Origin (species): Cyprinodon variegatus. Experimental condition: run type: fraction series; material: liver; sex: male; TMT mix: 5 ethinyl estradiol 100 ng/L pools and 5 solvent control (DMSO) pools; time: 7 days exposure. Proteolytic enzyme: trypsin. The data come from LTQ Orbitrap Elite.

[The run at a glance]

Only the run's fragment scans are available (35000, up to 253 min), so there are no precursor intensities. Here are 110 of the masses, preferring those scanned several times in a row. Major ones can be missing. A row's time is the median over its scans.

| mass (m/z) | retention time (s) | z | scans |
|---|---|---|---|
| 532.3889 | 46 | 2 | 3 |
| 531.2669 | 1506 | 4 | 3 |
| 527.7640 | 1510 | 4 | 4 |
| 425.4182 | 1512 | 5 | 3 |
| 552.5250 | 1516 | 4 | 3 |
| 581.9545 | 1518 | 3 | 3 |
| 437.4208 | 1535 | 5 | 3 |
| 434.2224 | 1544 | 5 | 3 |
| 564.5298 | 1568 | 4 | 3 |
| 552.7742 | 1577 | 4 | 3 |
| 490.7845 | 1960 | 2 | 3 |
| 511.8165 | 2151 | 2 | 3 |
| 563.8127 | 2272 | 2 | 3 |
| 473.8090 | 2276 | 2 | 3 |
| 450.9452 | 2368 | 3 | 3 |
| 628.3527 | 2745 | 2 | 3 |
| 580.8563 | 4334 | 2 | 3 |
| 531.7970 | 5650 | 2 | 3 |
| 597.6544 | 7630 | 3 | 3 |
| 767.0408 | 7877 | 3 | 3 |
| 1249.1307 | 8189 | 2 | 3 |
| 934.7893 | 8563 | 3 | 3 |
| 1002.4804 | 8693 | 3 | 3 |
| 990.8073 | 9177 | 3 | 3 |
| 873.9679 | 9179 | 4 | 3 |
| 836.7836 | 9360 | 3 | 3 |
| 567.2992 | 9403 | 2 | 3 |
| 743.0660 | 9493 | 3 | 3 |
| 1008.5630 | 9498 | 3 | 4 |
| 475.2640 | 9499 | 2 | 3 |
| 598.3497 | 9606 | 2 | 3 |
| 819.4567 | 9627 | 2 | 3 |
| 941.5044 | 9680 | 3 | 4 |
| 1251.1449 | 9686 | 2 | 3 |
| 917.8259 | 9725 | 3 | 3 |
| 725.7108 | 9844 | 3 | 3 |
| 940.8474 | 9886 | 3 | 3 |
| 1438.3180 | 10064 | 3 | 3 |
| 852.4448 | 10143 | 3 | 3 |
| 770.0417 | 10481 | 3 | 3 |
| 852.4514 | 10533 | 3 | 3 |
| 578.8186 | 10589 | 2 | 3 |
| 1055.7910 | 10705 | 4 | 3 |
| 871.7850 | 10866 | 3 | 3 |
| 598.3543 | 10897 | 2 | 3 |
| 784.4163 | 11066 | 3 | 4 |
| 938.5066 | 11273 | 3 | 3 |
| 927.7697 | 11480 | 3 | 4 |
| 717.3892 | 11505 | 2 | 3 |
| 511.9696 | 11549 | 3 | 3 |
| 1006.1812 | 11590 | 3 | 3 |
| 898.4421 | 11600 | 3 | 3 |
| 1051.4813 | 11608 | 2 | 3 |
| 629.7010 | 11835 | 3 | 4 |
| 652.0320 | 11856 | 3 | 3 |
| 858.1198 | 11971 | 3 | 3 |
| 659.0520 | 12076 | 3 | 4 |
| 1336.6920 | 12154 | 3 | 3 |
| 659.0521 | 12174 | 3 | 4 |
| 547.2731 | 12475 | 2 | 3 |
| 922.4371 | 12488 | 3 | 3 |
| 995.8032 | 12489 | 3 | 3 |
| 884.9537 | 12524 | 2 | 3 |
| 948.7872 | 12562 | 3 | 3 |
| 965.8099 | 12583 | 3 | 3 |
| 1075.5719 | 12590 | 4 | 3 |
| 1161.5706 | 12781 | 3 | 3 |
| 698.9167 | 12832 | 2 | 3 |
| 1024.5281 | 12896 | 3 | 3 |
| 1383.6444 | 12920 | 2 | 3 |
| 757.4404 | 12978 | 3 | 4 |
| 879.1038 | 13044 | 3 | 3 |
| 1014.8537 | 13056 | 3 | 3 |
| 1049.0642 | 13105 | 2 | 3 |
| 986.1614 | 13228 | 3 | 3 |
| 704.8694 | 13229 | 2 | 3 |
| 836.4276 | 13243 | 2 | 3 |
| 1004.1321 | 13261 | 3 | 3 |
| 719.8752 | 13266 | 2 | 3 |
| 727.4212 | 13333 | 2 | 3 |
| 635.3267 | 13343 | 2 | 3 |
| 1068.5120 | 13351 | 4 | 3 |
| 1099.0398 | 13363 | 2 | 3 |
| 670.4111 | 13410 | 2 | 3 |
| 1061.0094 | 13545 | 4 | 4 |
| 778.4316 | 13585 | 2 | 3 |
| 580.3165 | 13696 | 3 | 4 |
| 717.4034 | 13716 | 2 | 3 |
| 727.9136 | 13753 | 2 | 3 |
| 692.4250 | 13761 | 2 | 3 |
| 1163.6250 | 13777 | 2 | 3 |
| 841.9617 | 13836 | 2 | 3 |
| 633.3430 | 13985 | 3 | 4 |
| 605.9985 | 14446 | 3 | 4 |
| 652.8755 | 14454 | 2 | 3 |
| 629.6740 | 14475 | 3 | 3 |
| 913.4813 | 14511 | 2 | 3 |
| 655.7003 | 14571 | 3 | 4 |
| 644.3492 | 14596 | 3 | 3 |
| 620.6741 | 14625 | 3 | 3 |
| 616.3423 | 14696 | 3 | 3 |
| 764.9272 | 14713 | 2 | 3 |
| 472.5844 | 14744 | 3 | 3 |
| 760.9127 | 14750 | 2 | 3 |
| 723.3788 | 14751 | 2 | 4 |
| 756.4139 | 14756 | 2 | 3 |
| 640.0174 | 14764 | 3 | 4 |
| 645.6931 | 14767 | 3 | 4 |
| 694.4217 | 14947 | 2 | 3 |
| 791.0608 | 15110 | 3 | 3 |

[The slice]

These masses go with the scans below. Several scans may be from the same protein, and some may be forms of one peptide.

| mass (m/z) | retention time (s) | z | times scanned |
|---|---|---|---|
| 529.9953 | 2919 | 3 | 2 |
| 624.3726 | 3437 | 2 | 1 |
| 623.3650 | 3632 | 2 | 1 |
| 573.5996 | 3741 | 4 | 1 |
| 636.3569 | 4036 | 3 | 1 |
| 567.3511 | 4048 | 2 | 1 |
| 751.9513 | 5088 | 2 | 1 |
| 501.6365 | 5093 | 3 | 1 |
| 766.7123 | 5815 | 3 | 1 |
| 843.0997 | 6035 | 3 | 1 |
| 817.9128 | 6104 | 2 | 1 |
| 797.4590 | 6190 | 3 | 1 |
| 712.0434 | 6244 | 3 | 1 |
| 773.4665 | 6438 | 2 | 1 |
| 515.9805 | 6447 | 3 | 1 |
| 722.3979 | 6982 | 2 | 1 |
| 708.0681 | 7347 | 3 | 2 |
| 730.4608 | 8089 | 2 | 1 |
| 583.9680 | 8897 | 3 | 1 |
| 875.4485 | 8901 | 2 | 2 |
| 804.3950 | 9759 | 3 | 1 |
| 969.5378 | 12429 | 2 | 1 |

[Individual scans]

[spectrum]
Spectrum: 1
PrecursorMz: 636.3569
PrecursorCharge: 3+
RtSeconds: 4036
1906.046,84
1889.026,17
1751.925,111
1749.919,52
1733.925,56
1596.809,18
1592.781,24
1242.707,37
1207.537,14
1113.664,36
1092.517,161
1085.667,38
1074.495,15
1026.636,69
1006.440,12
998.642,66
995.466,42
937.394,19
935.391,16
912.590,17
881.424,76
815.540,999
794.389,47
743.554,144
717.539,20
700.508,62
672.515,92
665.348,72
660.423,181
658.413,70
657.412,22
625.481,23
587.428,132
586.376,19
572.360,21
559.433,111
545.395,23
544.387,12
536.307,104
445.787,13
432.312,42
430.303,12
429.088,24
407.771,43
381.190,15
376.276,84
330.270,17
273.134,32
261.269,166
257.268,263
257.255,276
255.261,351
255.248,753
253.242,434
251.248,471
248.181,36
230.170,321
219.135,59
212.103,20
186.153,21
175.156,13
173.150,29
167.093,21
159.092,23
ID: [TMT6plex]-K[TMT6plex]LDPNSEEC[Carbamidomethyl]K[TMT6plex] - 99%
Protein: Eukaryotic translation elongation factor 1 gamma (A0A3Q2GQB4)
Peak assignments: 376.276 -> y1 | 536.307 -> y2 | 665.348 -> y3 | 794.389 -> y4 | 881.424 -> y5 | 995.466 -> y6 | 1092.517 -> y7 | 1207.537 -> y8 | 587.428 -> b1 | 700.508 -> b2 | 815.540 -> b3 | 912.590 -> b4 | 1026.636 -> b5 | 1113.664 -> b6 | 1242.707 -> b7 | 559.433 -> a1 | 672.515 -> a2 | 998.642 -> a5 | 1085.667 -> a6 | 230.170 -> intact tag

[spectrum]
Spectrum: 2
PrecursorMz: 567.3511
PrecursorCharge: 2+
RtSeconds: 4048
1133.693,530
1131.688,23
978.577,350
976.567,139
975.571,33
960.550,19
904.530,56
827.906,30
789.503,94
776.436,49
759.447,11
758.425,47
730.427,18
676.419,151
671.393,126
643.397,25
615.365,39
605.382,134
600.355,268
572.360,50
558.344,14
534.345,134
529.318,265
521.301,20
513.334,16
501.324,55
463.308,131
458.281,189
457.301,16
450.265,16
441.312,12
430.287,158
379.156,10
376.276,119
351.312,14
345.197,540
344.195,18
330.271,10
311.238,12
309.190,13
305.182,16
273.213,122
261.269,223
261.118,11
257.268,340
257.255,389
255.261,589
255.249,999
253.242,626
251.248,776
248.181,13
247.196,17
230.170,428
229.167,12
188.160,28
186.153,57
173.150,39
ID: [TMT6plex]-DIAAASK[TMT6plex] - 99%
Protein: enoyl-CoA hydratase (A0A3Q2EJ81)
Peak assignments: 376.276 -> y1 | 463.308 -> y2 | 534.345 -> y3 | 605.382 -> y4 | 676.419 -> y5 | 789.503 -> y6 | 345.197 -> b1 | 458.281 -> b2 | 529.318 -> b3 | 600.355 -> b4 | 671.393 -> b5 | 758.425 -> b6 | 430.287 -> a2 | 501.324 -> a3 | 572.360 -> a4 | 643.397 -> a5 | 730.427 -> a6 | 558.344 -> parent-H2O 2+ | 1133.693 -> parent | 230.170 -> intact tag

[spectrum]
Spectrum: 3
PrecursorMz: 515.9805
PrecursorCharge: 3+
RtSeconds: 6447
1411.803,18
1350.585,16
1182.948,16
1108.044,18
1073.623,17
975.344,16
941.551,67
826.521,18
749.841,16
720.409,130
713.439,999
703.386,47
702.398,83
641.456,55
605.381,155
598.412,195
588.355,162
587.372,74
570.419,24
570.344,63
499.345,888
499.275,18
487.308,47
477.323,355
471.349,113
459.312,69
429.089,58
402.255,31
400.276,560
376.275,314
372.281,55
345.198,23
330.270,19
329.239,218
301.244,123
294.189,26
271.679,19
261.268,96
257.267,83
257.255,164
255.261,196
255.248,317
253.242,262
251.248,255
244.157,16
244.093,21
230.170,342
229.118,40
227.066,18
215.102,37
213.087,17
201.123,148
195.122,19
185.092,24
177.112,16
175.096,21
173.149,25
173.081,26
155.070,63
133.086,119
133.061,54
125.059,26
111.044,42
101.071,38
ID: [TMT6plex]-VAVVDIDQTK[TMT6plex] - 99%
Protein: D-arabinitol 2-dehydrogenase [ribulose-forming] (A0A3Q2EF93)
Peak assignments: 376.275 -> y1 | 477.323 -> y2 | 605.381 -> y3 | 720.409 -> y4 | 329.239 -> b1 | 400.276 -> b2 | 499.345 -> b3 | 598.412 -> b4 | 713.439 -> b5 | 826.521 -> b6 | 941.551 -> b7 | 459.312 -> y2-H2O | 587.372 -> y3-H2O | 588.355 -> y3-NH3 | 294.189 -> y3-H2O 2+ | 702.398 -> y4-H2O | 703.386 -> y4-NH3 | 301.244 -> a1 | 372.281 -> a2 | 471.349 -> a3 | 570.419 -> a4 | 201.123 -> int. DI-CO | 215.102 -> int. VD | 229.118 -> int. DI | 244.093 -> int. DQ | 101.071 -> imm. Q | 230.170 -> intact tag

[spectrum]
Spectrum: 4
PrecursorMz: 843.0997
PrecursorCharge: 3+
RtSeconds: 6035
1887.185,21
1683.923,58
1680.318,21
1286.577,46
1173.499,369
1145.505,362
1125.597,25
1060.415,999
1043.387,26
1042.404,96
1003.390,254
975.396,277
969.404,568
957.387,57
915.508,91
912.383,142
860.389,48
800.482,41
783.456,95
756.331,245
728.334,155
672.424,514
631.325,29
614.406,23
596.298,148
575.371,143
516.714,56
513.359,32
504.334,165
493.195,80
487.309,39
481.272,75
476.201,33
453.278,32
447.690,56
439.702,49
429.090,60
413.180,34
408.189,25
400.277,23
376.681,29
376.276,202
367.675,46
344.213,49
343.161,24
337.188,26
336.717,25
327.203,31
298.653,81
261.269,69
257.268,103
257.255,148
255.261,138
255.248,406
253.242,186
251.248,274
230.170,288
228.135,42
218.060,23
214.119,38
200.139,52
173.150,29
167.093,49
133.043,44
ID: [TMT6plex]-NHDC[Carbamidomethyl]SC[Carbamidomethyl]GLIVNLDQPAQK[TMT6plex] - 99%
Protein: Fatty-acid amide hydrolase 1 (A0A3Q2CBK4)
Peak assignments: 376.276 -> y1 | 504.334 -> y2 | 575.371 -> y3 | 672.424 -> y4 | 336.717 -> y4 2+ | 800.482 -> y5 | 915.508 -> y6 | 344.213 -> b1 | 481.272 -> b2 | 596.298 -> b3 | 298.653 -> b3 2+ | 756.331 -> b4 | 1003.390 -> b6 | 1060.415 -> b7 | 1173.499 -> b8 | 1286.577 -> b9 | 487.309 -> y2-NH3 | 783.456 -> y5-NH3 | 413.180 -> b5-H2O 2+ | 493.195 -> b6-H2O 2+ | 1042.404 -> b7-H2O | 1043.387 -> b7-NH3 | 453.278 -> a2 | 728.334 -> a4 | 975.396 -> a6 | 1145.505 -> a8 | 200.139 -> int. NL-CO | 214.119 -> int. VN | 218.060 -> int. C[Carbamidomethyl]G | 228.135 -> int. NL | 327.203 -> int. IVN | 343.161 -> int. NLD | 133.043 -> imm. C(cam) | 230.170 -> intact tag

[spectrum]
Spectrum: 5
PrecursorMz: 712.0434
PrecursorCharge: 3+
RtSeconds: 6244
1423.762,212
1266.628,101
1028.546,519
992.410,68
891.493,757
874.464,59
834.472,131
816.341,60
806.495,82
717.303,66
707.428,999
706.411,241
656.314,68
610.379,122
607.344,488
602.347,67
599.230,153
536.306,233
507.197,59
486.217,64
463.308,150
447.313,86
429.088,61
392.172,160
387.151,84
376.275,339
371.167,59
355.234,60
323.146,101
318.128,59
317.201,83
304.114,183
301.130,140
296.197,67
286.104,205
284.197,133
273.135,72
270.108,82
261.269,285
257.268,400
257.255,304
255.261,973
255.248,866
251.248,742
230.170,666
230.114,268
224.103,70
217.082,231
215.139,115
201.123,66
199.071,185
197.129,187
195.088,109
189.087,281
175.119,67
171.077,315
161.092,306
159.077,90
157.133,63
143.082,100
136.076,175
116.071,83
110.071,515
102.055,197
ID: TSESAALIGLYHGQVAC[Carbamidomethyl]K[TMT6plex] - 99%
Protein: enoyl-CoA hydratase (A0A3Q2EJ81)
Peak assignments: 376.275 -> y1 | 536.306 -> y2 | 607.344 -> y3 | 706.411 -> y4 | 834.472 -> y5 | 891.493 -> y6 | 1028.546 -> y7 | 189.087 -> b2 | 318.128 -> b3 | 874.464 -> y6-NH3 | 171.077 -> b2-H2O | 387.151 -> b4-H2O | 161.092 -> a2 | 230.114 -> int. SAA | 284.197 -> int. LIG | 286.104 -> int. SES-H2O | 304.114 -> int. SES | 323.146 -> int. HGQ | 355.234 -> int. ALIG | 102.055 -> imm. E | 110.071 -> imm. H | 136.076 -> imm. Y | 230.170 -> intact tag

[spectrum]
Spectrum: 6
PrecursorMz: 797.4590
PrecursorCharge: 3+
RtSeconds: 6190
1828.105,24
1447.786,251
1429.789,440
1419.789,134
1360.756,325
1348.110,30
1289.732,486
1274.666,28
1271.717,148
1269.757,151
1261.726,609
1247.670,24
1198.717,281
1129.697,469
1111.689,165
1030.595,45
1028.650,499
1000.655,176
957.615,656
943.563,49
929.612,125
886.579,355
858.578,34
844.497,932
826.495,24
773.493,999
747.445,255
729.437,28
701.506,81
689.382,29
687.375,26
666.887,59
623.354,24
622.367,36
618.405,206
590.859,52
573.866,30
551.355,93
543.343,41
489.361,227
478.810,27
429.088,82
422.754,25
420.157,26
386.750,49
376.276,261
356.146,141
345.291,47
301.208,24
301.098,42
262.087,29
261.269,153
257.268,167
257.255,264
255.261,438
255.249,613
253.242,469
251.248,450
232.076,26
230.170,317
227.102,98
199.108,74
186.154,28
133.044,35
ID: [TMT6plex]-AK[TMT6plex]DIAATC[Carbamidomethyl]ASVPEELK[TMT6plex] - 99%
Protein: D-arabinitol 2-dehydrogenase [ribulose-forming] (A0A3Q2EF93)
Peak assignments: 376.276 -> y1 | 489.361 -> y2 | 618.405 -> y3 | 747.445 -> y4 | 844.497 -> y5 | 422.754 -> y5 2+ | 943.563 -> y6 | 1030.595 -> y7 | 301.208 -> b1 | 773.493 -> b3 | 886.579 -> b4 | 957.615 -> b5 | 1028.650 -> b6 | 1129.697 -> b7 | 1289.732 -> b8 | 1360.756 -> b9 | 1447.786 -> b10 | 729.437 -> y4-H2O | 826.495 -> y5-H2O | 1111.689 -> b7-H2O | 1271.717 -> b8-H2O | 1429.789 -> b10-H2O | 858.578 -> a4 | 1000.655 -> a6 | 1261.726 -> a8 | 199.108 -> int. PE-CO | 227.102 -> int. PE | 232.076 -> int. C[Carbamidomethyl]A | 262.087 -> int. TC[Carbamidomethyl] | 356.146 -> int. PEE | 420.157 -> int. TC[Carbamidomethyl]AS | 133.044 -> imm. C(cam) | 230.170 -> intact tag

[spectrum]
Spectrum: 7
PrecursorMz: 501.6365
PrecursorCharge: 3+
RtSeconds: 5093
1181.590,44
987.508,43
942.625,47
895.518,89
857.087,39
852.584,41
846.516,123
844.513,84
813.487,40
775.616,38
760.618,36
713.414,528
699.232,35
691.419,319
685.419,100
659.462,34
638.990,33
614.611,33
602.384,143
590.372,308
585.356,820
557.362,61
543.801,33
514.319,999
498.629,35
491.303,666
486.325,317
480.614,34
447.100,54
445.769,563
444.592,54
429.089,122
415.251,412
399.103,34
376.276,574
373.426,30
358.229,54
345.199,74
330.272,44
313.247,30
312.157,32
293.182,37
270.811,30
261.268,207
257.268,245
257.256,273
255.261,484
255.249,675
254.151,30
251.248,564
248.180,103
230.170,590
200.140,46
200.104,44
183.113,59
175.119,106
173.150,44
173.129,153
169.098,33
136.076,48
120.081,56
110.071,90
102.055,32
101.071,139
ID: [TMT6plex]-GAGVAQVTVDK[TMT6plex] - 99%
Protein: enoyl-CoA hydratase (A0A3Q2EJ81)
Peak assignments: 376.276 -> y1 | 491.303 -> y2 | 590.372 -> y3 | 691.419 -> y4 | 358.229 -> b2 | 415.251 -> b3 | 514.319 -> b4 | 585.356 -> b5 | 713.414 -> b6 | 895.518 -> b8-H2O | 486.325 -> a4 | 557.362 -> a5 | 685.419 -> a6 | 200.104 -> int. AQ | 101.071 -> imm. Q | 230.170 -> intact tag

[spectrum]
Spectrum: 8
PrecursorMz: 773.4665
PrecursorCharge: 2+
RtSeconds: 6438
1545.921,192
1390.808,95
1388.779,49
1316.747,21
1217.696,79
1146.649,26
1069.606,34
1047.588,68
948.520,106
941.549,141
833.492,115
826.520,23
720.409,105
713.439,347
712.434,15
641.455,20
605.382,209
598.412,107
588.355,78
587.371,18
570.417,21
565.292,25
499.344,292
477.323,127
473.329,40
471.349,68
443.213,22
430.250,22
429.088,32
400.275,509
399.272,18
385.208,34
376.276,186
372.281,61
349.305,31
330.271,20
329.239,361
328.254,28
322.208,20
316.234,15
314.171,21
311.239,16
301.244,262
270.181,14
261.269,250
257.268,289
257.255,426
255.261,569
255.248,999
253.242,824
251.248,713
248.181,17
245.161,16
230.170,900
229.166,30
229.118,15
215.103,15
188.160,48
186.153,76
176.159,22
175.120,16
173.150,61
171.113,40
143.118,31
The same neutral mass as scan 3, at another charge and at about the same time. Shared peaks include scan 3's b4, b5, b6, b7, y1, y2, y3 and y4.
ID: [TMT6plex]-VAVVDIDQTK[TMT6plex] - 99%
Protein: D-arabinitol 2-dehydrogenase [ribulose-forming] (A0A3Q2EF93)
Peak assignments: 376.276 -> y1 | 477.323 -> y2 | 605.382 -> y3 | 720.409 -> y4 | 833.492 -> y5 | 948.520 -> y6 | 1047.588 -> y7 | 1146.649 -> y8 | 1217.696 -> y9 | 329.239 -> b1 | 400.275 -> b2 | 499.344 -> b3 | 598.412 -> b4 | 713.439 -> b5 | 826.520 -> b6 | 941.549 -> b7 | 1069.606 -> b8 | 587.371 -> y3-H2O | 588.355 -> y3-NH3 | 301.244 -> a1 | 372.281 -> a2 | 471.349 -> a3 | 570.417 -> a4 | 1545.921 -> parent | 270.181 -> int. AVV | 314.171 -> int. VVD | 385.208 -> int. AVVD | 443.213 -> int. VDID | 230.170 -> intact tag

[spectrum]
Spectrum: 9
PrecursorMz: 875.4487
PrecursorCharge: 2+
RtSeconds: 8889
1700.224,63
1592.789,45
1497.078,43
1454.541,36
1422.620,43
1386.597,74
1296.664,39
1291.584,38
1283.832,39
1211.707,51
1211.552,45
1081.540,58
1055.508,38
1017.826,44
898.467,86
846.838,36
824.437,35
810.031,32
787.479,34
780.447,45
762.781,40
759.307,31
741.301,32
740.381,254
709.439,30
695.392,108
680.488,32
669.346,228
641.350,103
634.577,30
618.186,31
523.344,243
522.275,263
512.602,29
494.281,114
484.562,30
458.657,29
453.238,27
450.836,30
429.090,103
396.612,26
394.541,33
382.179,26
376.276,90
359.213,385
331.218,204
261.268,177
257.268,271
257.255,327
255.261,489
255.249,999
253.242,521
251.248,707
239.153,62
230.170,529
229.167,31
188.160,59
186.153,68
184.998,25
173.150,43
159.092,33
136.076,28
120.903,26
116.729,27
ID: [TMT6plex]-EYFAWEGDFK[TMT6plex] - 99%
Protein: Eukaryotic translation elongation factor 1 gamma (A0A3Q2GQB4)
Peak assignments: 376.276 -> y1 | 523.344 -> y2 | 695.392 -> y4 | 824.437 -> y5 | 359.213 -> b1 | 522.275 -> b2 | 669.346 -> b3 | 740.381 -> b4 | 1055.508 -> b6 | 331.218 -> a1 | 494.281 -> a2 | 641.350 -> a3 | 382.179 -> int. YFA | 136.076 -> imm. Y | 159.092 -> imm. W | 230.170 -> intact tag

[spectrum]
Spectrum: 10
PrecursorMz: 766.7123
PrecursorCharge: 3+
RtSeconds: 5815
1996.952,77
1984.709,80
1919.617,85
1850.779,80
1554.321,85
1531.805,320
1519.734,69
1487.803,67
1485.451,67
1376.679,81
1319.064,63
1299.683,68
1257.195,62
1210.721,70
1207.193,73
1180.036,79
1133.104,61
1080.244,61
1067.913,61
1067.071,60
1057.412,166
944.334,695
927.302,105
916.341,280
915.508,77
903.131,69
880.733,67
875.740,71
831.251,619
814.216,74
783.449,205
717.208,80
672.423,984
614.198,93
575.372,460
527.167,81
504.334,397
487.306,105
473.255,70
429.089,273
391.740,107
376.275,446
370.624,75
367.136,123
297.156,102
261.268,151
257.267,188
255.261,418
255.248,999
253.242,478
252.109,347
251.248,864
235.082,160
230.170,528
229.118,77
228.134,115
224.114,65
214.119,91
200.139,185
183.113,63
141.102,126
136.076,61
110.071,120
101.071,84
Compared with scan 4, the neutral mass is about 229.16 Da lighter. Recurring here: that scan's y1, y2, y3, y4 and y6. Shifted by that mass: scan 4's b2 to 252.109, b3 to 367.136, b4 to 527.167, b7 to 831.251, b8 to 944.334.
ID: NHDC[Carbamidomethyl]SC[Carbamidomethyl]GLIVNLDQPAQK[TMT6plex] - 99%
Protein: Fatty-acid amide hydrolase 1 (A0A3Q2CBK4)
Peak assignments: 376.275 -> y1 | 504.334 -> y2 | 575.372 -> y3 | 672.423 -> y4 | 915.508 -> y6 | 252.109 -> b2 | 367.136 -> b3 | 527.167 -> b4 | 614.198 -> b5 | 831.251 -> b7 | 944.334 -> b8 | 1057.412 -> b9 | 487.306 -> y2-NH3 | 783.449 -> y5-NH3 | 235.082 -> b2-NH3 | 814.216 -> b7-NH3 | 927.302 -> b8-NH3 | 224.114 -> a2 | 916.341 -> a8 | 200.139 -> int. NL-CO | 214.119 -> int. VN | 228.134 -> int. NL | 229.118 -> int. LD | 297.156 -> int. QPA | 101.071 -> imm. Q | 110.071 -> imm. H | 230.170 -> intact tag

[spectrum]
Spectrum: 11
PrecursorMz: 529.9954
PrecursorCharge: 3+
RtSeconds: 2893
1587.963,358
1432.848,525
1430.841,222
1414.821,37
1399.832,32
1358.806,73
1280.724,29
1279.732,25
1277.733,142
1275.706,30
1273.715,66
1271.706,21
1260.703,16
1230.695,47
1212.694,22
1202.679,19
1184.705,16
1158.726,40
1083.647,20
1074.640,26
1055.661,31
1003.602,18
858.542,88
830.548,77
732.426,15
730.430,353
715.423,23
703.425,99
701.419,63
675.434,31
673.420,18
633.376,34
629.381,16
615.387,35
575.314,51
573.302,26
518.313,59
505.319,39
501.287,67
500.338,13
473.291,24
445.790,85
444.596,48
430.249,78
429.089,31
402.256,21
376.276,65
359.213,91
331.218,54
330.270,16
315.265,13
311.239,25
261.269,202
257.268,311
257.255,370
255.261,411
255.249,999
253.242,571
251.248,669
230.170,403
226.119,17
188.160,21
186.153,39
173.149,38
ID: [TMT6plex]-EAAK[TMT6plex]PQEK[TMT6plex] - 90%
Protein: Eukaryotic translation elongation factor 1 gamma (A0A3Q2GQB4)
Peak assignments: 376.276 -> y1 | 505.319 -> y2 | 633.376 -> y3 | 730.430 -> y4 | 1158.726 -> y6 | 615.387 -> y7 2+ | 359.213 -> b1 | 430.249 -> b2 | 501.287 -> b3 | 858.542 -> b4 | 1083.647 -> b6 | 1212.694 -> b7 | 331.218 -> a1 | 402.256 -> a2 | 473.291 -> a3 | 830.548 -> a4 | 1055.661 -> a6 | 1184.705 -> a7 | 1587.963 -> parent | 230.170 -> intact tag

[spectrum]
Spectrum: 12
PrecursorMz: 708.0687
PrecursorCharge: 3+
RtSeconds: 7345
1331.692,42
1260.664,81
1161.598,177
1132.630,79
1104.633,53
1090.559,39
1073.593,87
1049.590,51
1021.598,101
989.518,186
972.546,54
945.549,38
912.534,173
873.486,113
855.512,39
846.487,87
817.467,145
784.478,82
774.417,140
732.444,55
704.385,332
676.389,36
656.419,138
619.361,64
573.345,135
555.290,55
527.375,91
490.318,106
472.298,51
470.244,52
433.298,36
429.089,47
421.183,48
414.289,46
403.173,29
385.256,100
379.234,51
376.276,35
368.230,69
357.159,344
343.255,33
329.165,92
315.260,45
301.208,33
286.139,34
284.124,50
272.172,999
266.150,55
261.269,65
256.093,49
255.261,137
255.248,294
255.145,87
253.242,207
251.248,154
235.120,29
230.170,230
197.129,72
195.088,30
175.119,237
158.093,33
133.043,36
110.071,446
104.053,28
ID: [TMT6plex]-ALLEQAGHTVVPYEPLR - 95%; else [TMT6plex]-ALLEQAGHTVVPYELPR - 5%
The peaks leave doubt about the order of one residue pair.
Protein: Fatty-acid amide hydrolase 1 (A0A3Q2CBK4)
Peak assignments (top candidate): 175.119 -> y1 | 385.256 -> y3 | 774.417 -> y6 | 873.486 -> y7 | 972.546 -> y8 | 1073.593 -> y9 | 301.208 -> b1 | 414.289 -> b2 | 527.375 -> b3 | 656.419 -> b4 | 784.478 -> b5 | 855.512 -> b6 | 912.534 -> b7 | 1049.590 -> b8 | 158.093 -> y1-NH3 | 368.230 -> y3-NH3 | 1132.630 -> b9-H2O | 1021.598 -> a8 | 110.071 -> imm. H | 230.170 -> intact tag

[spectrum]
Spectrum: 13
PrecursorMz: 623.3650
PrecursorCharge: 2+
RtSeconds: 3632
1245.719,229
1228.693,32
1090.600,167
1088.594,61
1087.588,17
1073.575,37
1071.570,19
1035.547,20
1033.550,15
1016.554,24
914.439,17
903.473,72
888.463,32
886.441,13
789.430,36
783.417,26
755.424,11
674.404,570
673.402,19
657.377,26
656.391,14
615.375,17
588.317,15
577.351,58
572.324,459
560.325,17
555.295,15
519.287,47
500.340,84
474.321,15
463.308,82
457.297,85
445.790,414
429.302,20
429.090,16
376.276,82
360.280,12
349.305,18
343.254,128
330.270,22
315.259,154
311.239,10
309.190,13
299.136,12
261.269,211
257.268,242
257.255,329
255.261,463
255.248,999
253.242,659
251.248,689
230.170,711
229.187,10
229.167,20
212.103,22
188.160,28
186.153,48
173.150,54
ID: [TMT6plex]-INDPNSK[TMT6plex] - 99%
Protein: enoyl-CoA hydratase (A0A3Q2EJ81)
Peak assignments: 376.276 -> y1 | 463.308 -> y2 | 577.351 -> y3 | 674.404 -> y4 | 789.430 -> y5 | 903.473 -> y6 | 343.254 -> b1 | 457.297 -> b2 | 572.324 -> b3 | 783.417 -> b5 | 560.325 -> y3-NH3 | 656.391 -> y4-H2O | 657.377 -> y4-NH3 | 886.441 -> y6-NH3 | 555.295 -> b3-NH3 | 315.259 -> a1 | 429.302 -> a2 | 755.424 -> a5 | 1245.719 -> parent | 299.136 -> int. PNS | 230.170 -> intact tag

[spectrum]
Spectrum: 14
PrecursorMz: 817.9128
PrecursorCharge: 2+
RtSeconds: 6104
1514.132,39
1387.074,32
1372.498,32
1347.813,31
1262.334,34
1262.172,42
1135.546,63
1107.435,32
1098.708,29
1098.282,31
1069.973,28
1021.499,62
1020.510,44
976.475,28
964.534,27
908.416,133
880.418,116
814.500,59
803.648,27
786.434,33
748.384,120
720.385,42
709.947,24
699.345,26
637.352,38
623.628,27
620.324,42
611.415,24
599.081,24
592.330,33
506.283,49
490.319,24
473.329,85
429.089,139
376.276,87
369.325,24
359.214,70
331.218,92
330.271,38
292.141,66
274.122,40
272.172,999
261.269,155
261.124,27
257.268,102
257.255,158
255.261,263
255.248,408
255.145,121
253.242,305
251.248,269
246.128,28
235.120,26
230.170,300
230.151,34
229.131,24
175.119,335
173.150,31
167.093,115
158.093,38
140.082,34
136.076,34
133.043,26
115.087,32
ID: [TMT6plex]-EFNQC[Carbamidomethyl]ILNDPR - 99%
Protein: D-arabinitol 2-dehydrogenase [ribulose-forming] (A0A3Q2EF93)
Peak assignments: 175.119 -> y1 | 272.172 -> y2 | 359.214 -> b1 | 506.283 -> b2 | 620.324 -> b3 | 748.384 -> b4 | 908.416 -> b5 | 1021.499 -> b6 | 158.093 -> y1-NH3 | 255.145 -> y2-NH3 | 331.218 -> a1 | 592.330 -> a3 | 720.385 -> a4 | 880.418 -> a5 | 133.043 -> imm. C(cam) | 230.170 -> intact tag

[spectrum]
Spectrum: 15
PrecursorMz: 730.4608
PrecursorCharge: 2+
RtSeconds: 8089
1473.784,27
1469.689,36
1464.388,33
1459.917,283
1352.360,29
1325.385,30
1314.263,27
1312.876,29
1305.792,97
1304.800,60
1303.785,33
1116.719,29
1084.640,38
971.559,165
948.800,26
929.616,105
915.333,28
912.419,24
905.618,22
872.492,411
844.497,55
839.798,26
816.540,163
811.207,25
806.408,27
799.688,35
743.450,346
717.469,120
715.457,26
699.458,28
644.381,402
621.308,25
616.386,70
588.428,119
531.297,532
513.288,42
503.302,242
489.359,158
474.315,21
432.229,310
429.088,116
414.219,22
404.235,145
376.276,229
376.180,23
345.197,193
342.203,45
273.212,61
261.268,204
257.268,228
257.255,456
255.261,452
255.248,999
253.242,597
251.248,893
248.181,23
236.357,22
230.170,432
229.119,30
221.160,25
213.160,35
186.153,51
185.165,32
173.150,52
ID: [TMT6plex]-DSVIVEVLK[TMT6plex] - 99%
Protein: Fatty-acid amide hydrolase 1 (A0A3Q2CBK4)
Peak assignments: 376.276 -> y1 | 489.359 -> y2 | 588.428 -> y3 | 717.469 -> y4 | 816.540 -> y5 | 929.616 -> y6 | 345.197 -> b1 | 432.229 -> b2 | 531.297 -> b3 | 644.381 -> b4 | 743.450 -> b5 | 872.492 -> b6 | 971.559 -> b7 | 1084.640 -> b8 | 699.458 -> y4-H2O | 414.219 -> b2-H2O | 513.288 -> b3-H2O | 404.235 -> a2 | 503.302 -> a3 | 616.386 -> a4 | 715.457 -> a5 | 844.497 -> a6 | 1459.917 -> parent | 342.203 -> int. IVE | 230.170 -> intact tag

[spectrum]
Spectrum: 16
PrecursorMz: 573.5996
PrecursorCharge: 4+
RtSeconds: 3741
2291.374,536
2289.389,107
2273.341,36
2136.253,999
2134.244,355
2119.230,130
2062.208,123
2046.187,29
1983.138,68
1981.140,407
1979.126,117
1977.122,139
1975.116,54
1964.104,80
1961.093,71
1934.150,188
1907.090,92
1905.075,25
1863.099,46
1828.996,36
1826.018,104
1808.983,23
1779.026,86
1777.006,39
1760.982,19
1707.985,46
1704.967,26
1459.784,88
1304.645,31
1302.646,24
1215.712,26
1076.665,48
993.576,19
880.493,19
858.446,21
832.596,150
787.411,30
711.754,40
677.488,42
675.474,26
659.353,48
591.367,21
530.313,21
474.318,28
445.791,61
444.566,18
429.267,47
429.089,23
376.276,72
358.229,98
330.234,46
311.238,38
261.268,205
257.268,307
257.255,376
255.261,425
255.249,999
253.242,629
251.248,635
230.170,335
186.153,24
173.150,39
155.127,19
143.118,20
ID: [TMT6plex]-QATEQAK[TMT6plex]EDVK[TMT6plex]K[TMT6plex] - 90%
Protein: Eukaryotic translation elongation factor 1 gamma (A0A3Q2GQB4)
Peak assignments: 376.276 -> y1 | 832.596 -> y3 | 474.318 -> y4 2+ | 1076.665 -> y5 | 1863.099 -> y10 | 1934.150 -> y11 | 358.229 -> b1 | 429.267 -> b2 | 530.313 -> b3 | 659.353 -> b4 | 787.411 -> b5 | 858.446 -> b6 | 1215.712 -> b7 | 1459.784 -> b9 | 330.234 -> a1 | 2291.374 -> parent | 230.170 -> intact tag

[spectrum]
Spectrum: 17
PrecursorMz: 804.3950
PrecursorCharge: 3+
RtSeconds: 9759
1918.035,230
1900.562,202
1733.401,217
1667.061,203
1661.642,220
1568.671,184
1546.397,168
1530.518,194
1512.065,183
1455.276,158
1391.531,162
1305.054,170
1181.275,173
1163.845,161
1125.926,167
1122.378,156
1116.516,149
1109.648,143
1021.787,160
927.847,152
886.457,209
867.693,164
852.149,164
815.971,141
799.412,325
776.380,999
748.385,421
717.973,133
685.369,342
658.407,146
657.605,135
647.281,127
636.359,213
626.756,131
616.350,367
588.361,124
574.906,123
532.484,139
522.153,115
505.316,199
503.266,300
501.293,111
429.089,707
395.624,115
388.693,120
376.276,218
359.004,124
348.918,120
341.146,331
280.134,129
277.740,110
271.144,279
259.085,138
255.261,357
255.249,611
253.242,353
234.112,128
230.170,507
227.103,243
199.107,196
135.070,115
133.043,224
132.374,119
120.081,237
ID: [TMT6plex]-EGSLC[Carbamidomethyl]PENVFYSYMEK[TMT6plex] - 99%
Protein: Fatty-acid amide hydrolase 1 (A0A3Q2CBK4)
Peak assignments: 376.276 -> y1 | 505.316 -> y2 | 636.359 -> y3 | 886.457 -> y5 | 503.266 -> b3 | 616.350 -> b4 | 776.380 -> b5 | 1116.516 -> b8 | 748.385 -> a5 | 341.146 -> int. PEN | 120.081 -> imm. F | 133.043 -> imm. C(cam) | 230.170 -> intact tag

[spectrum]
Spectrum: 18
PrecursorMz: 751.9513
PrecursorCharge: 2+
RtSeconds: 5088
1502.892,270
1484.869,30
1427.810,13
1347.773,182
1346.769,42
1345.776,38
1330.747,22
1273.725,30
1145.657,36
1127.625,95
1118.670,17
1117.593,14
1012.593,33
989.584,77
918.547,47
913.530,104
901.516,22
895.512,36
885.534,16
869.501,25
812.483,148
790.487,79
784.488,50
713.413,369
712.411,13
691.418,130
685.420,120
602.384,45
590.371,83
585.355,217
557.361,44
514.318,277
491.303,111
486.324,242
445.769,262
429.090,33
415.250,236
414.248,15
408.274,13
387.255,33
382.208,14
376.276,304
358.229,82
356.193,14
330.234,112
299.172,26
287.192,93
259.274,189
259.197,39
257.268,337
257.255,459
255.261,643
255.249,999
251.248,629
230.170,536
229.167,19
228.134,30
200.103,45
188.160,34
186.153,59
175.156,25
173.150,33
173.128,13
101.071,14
The same neutral mass as scan 7, in a different charge state and at about the same time. Shared peaks include that scan's b3, b4, b5, b6, y1, y2, y3 and y4.
ID: [TMT6plex]-GAGVAQVTVDK[TMT6plex] - 99%
Protein: enoyl-CoA hydratase (A0A3Q2EJ81)
Peak assignments: 376.276 -> y1 | 491.303 -> y2 | 590.371 -> y3 | 691.418 -> y4 | 790.487 -> y5 | 918.547 -> y6 | 989.584 -> y7 | 287.192 -> b1 | 358.229 -> b2 | 415.250 -> b3 | 514.318 -> b4 | 585.355 -> b5 | 713.413 -> b6 | 812.483 -> b7 | 913.530 -> b8 | 1012.593 -> b9 | 1127.625 -> b10 | 901.516 -> y6-NH3 | 895.512 -> b8-H2O | 259.197 -> a1 | 330.234 -> a2 | 387.255 -> a3 | 486.324 -> a4 | 557.361 -> a5 | 685.420 -> a6 | 784.488 -> a7 | 885.534 -> a8 | 1502.892 -> parent | 228.134 -> int. AGV | 299.172 -> int. VAQ | 356.193 -> int. GVAQ | 101.071 -> imm. Q | 230.170 -> intact tag

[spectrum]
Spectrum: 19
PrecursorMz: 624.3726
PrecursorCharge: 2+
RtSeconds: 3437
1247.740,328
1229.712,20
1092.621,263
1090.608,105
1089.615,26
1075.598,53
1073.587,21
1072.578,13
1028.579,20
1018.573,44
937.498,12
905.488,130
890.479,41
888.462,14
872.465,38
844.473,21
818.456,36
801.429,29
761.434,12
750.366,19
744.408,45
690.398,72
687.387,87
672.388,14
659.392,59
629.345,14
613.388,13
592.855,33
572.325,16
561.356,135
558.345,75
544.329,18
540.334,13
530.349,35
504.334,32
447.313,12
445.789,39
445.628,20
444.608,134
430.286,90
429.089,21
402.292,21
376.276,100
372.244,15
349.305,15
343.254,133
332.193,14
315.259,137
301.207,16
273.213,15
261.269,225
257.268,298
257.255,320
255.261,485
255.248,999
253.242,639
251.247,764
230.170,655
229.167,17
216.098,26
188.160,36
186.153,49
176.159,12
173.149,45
ID: [TMT6plex]-LSQEGQK[TMT6plex] - 99%
Protein: enoyl-CoA hydratase (A0A3Q2EJ81)
Peak assignments: 376.276 -> y1 | 504.334 -> y2 | 561.356 -> y3 | 690.398 -> y4 | 818.456 -> y5 | 905.488 -> y6 | 343.254 -> b1 | 430.286 -> b2 | 558.345 -> b3 | 687.387 -> b4 | 744.408 -> b5 | 872.465 -> b6 | 544.329 -> y3-NH3 | 672.388 -> y4-H2O | 801.429 -> y5-NH3 | 888.462 -> y6-NH3 | 540.334 -> b3-H2O | 315.259 -> a1 | 402.292 -> a2 | 530.349 -> a3 | 659.392 -> a4 | 844.473 -> a6 | 1247.740 -> parent | 230.170 -> intact tag

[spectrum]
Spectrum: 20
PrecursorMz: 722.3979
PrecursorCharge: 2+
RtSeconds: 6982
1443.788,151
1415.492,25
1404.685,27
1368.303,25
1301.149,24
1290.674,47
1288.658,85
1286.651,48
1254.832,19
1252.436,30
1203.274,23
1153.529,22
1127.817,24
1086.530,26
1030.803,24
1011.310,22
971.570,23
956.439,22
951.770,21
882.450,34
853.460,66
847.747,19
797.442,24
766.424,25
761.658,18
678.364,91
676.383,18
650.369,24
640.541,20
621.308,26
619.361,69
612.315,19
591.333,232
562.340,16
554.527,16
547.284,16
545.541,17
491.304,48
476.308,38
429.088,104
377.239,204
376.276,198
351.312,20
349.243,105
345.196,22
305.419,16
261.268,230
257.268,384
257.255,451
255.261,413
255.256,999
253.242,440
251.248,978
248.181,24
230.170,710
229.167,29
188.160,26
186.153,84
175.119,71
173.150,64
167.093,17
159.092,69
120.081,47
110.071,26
ID: [TMT6plex]-FVDSFGADK[TMT6plex] - 99%
Protein: enoyl-CoA hydratase (A0A3Q2EJ81)
Peak assignments: 376.276 -> y1 | 491.304 -> y2 | 562.340 -> y3 | 619.361 -> y4 | 766.424 -> y5 | 853.460 -> y6 | 377.239 -> b1 | 476.308 -> b2 | 591.333 -> b3 | 678.364 -> b4 | 882.450 -> b6 | 349.243 -> a1 | 650.369 -> a4 | 1443.788 -> parent | 120.081 -> imm. F | 230.170 -> intact tag

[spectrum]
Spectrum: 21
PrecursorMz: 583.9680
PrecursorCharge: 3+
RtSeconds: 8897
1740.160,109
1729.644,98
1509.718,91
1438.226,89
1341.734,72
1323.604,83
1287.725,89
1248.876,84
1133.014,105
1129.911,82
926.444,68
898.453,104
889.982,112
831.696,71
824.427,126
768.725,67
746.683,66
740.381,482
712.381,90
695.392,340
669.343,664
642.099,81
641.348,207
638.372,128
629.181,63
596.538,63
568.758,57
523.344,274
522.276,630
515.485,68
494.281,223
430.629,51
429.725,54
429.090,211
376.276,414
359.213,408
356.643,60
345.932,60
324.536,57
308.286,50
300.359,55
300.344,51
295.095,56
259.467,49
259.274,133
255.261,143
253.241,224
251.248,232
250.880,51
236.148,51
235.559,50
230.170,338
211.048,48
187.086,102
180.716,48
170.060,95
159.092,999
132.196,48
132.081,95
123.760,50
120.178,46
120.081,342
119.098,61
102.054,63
Same neutral mass as scan 9, in a different charge state and at about the same time. The peaks in common include scan 9's b1, b2, b3, b4, y1, y2, y4 and y5.
ID: [TMT6plex]-EYFAWEGDFK[TMT6plex] - 99%
Protein: Eukaryotic translation elongation factor 1 gamma (A0A3Q2GQB4)
Peak assignments: 376.276 -> y1 | 523.344 -> y2 | 638.372 -> y3 | 695.392 -> y4 | 824.427 -> y5 | 359.213 -> b1 | 522.276 -> b2 | 669.343 -> b3 | 740.381 -> b4 | 494.281 -> a2 | 641.348 -> a3 | 102.054 -> imm. E | 120.081 -> imm. F | 159.092 -> imm. W | 230.170 -> intact tag

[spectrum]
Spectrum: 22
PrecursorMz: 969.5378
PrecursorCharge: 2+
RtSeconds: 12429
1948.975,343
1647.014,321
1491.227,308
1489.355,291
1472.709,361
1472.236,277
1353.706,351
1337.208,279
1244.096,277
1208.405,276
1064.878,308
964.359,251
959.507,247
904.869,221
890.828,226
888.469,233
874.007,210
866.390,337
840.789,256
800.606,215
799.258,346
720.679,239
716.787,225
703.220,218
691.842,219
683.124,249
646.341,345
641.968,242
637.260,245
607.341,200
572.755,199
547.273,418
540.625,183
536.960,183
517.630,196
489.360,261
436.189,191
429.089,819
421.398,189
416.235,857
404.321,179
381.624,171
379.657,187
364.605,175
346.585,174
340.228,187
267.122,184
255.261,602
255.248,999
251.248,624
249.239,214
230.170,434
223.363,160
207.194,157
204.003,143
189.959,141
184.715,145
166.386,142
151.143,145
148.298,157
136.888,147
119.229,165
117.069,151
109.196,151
ID: [TMT6plex]-ADMVIEAVFEDIK[TMT6plex] - 90%
Protein: enoyl-CoA hydratase (A0A3Q2EJ81)
Peak assignments: 489.360 -> y2 | 416.235 -> b2 | 547.273 -> b3 | 646.341 -> b4 | 888.469 -> b6 | 959.507 -> b7 | 230.170 -> intact tag

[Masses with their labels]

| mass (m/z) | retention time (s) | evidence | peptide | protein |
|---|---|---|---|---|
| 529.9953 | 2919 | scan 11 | [TMT6plex]-EAAK[TMT6plex]PQEK[TMT6plex] | Eukaryotic translation elongation factor 1 gamma (A0A3Q2GQB4) |
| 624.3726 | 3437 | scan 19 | [TMT6plex]-LSQEGQK[TMT6plex] | enoyl-CoA hydratase (A0A3Q2EJ81) |
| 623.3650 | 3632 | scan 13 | [TMT6plex]-INDPNSK[TMT6plex] | enoyl-CoA hydratase (A0A3Q2EJ81) |
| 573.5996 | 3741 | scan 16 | [TMT6plex]-QATEQAK[TMT6plex]EDVK[TMT6plex]K[TMT6plex] | Eukaryotic translation elongation factor 1 gamma (A0A3Q2GQB4) |
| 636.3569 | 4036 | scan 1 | [TMT6plex]-K[TMT6plex]LDPNSEEC[Carbamidomethyl]K[TMT6plex] | Eukaryotic translation elongation factor 1 gamma (A0A3Q2GQB4) |
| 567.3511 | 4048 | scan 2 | [TMT6plex]-DIAAASK[TMT6plex] | enoyl-CoA hydratase (A0A3Q2EJ81) |
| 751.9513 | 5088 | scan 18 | [TMT6plex]-GAGVAQVTVDK[TMT6plex] | enoyl-CoA hydratase (A0A3Q2EJ81) |
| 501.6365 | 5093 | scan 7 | [TMT6plex]-GAGVAQVTVDK[TMT6plex] | enoyl-CoA hydratase (A0A3Q2EJ81) |
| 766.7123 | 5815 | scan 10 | NHDC[Carbamidomethyl]SC[Carbamidomethyl]GLIVNLDQPAQK[TMT6plex] | Fatty-acid amide hydrolase 1 (A0A3Q2CBK4) |
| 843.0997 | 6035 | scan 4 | [TMT6plex]-NHDC[Carbamidomethyl]SC[Carbamidomethyl]GLIVNLDQPAQK[TMT6plex] | Fatty-acid amide hydrolase 1 (A0A3Q2CBK4) |
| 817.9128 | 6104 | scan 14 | [TMT6plex]-EFNQC[Carbamidomethyl]ILNDPR | D-arabinitol 2-dehydrogenase [ribulose-forming] (A0A3Q2EF93) |
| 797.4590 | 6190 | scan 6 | [TMT6plex]-AK[TMT6plex]DIAATC[Carbamidomethyl]ASVPEELK[TMT6plex] | D-arabinitol 2-dehydrogenase [ribulose-forming] (A0A3Q2EF93) |
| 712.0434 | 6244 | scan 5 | TSESAALIGLYHGQVAC[Carbamidomethyl]K[TMT6plex] | enoyl-CoA hydratase (A0A3Q2EJ81) |
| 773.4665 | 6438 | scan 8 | [TMT6plex]-VAVVDIDQTK[TMT6plex] | D-arabinitol 2-dehydrogenase [ribulose-forming] (A0A3Q2EF93) |
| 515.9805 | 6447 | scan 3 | [TMT6plex]-VAVVDIDQTK[TMT6plex] | D-arabinitol 2-dehydrogenase [ribulose-forming] (A0A3Q2EF93) |
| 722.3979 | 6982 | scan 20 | [TMT6plex]-FVDSFGADK[TMT6plex] | enoyl-CoA hydratase (A0A3Q2EJ81) |
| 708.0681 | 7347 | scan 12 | [TMT6plex]-ALLEQAGHTVVPYEPLR | Fatty-acid amide hydrolase 1 (A0A3Q2CBK4) |
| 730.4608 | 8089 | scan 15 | [TMT6plex]-DSVIVEVLK[TMT6plex] | Fatty-acid amide hydrolase 1 (A0A3Q2CBK4) |
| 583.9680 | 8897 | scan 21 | [TMT6plex]-EYFAWEGDFK[TMT6plex] | Eukaryotic translation elongation factor 1 gamma (A0A3Q2GQB4) |
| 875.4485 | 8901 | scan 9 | [TMT6plex]-EYFAWEGDFK[TMT6plex] | Eukaryotic translation elongation factor 1 gamma (A0A3Q2GQB4) |
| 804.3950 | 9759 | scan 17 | [TMT6plex]-EGSLC[Carbamidomethyl]PENVFYSYMEK[TMT6plex] | Fatty-acid amide hydrolase 1 (A0A3Q2CBK4) |
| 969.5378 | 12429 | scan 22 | [TMT6plex]-ADMVIEAVFEDIK[TMT6plex] | enoyl-CoA hydratase (A0A3Q2EJ81) |

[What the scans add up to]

- Scans 1, 9, 11, 16 and 21: 4 peptides of Eukaryotic translation elongation factor 1 gamma (A0A3Q2GQB4). These scans cover residues 104-115, 218-225, 379-388 and 393-402 of its 415 residues.
- Scans 2, 5, 7, 13, 18, 19, 20 and 22: 7 peptides of enoyl-CoA hydratase (A0A3Q2EJ81). These scans cover residues 40-46, 105-111, 319-336, 359-369, 427-439, 469-475 and 600-608 of its 643 residues.
- Scans 3, 6, 8 and 14: 3 peptides of D-arabinitol 2-dehydrogenase [ribulose-forming] (A0A3Q2EF93). These scans cover residues 17-32, 239-249 and 329-338 of its 547 residues.
- Scans 4, 10, 12, 15 and 17: 4 peptides of Fatty-acid amide hydrolase 1 (A0A3Q2CBK4). These scans cover residues 75-90, 138-164 and 334-350 of its 557 residues.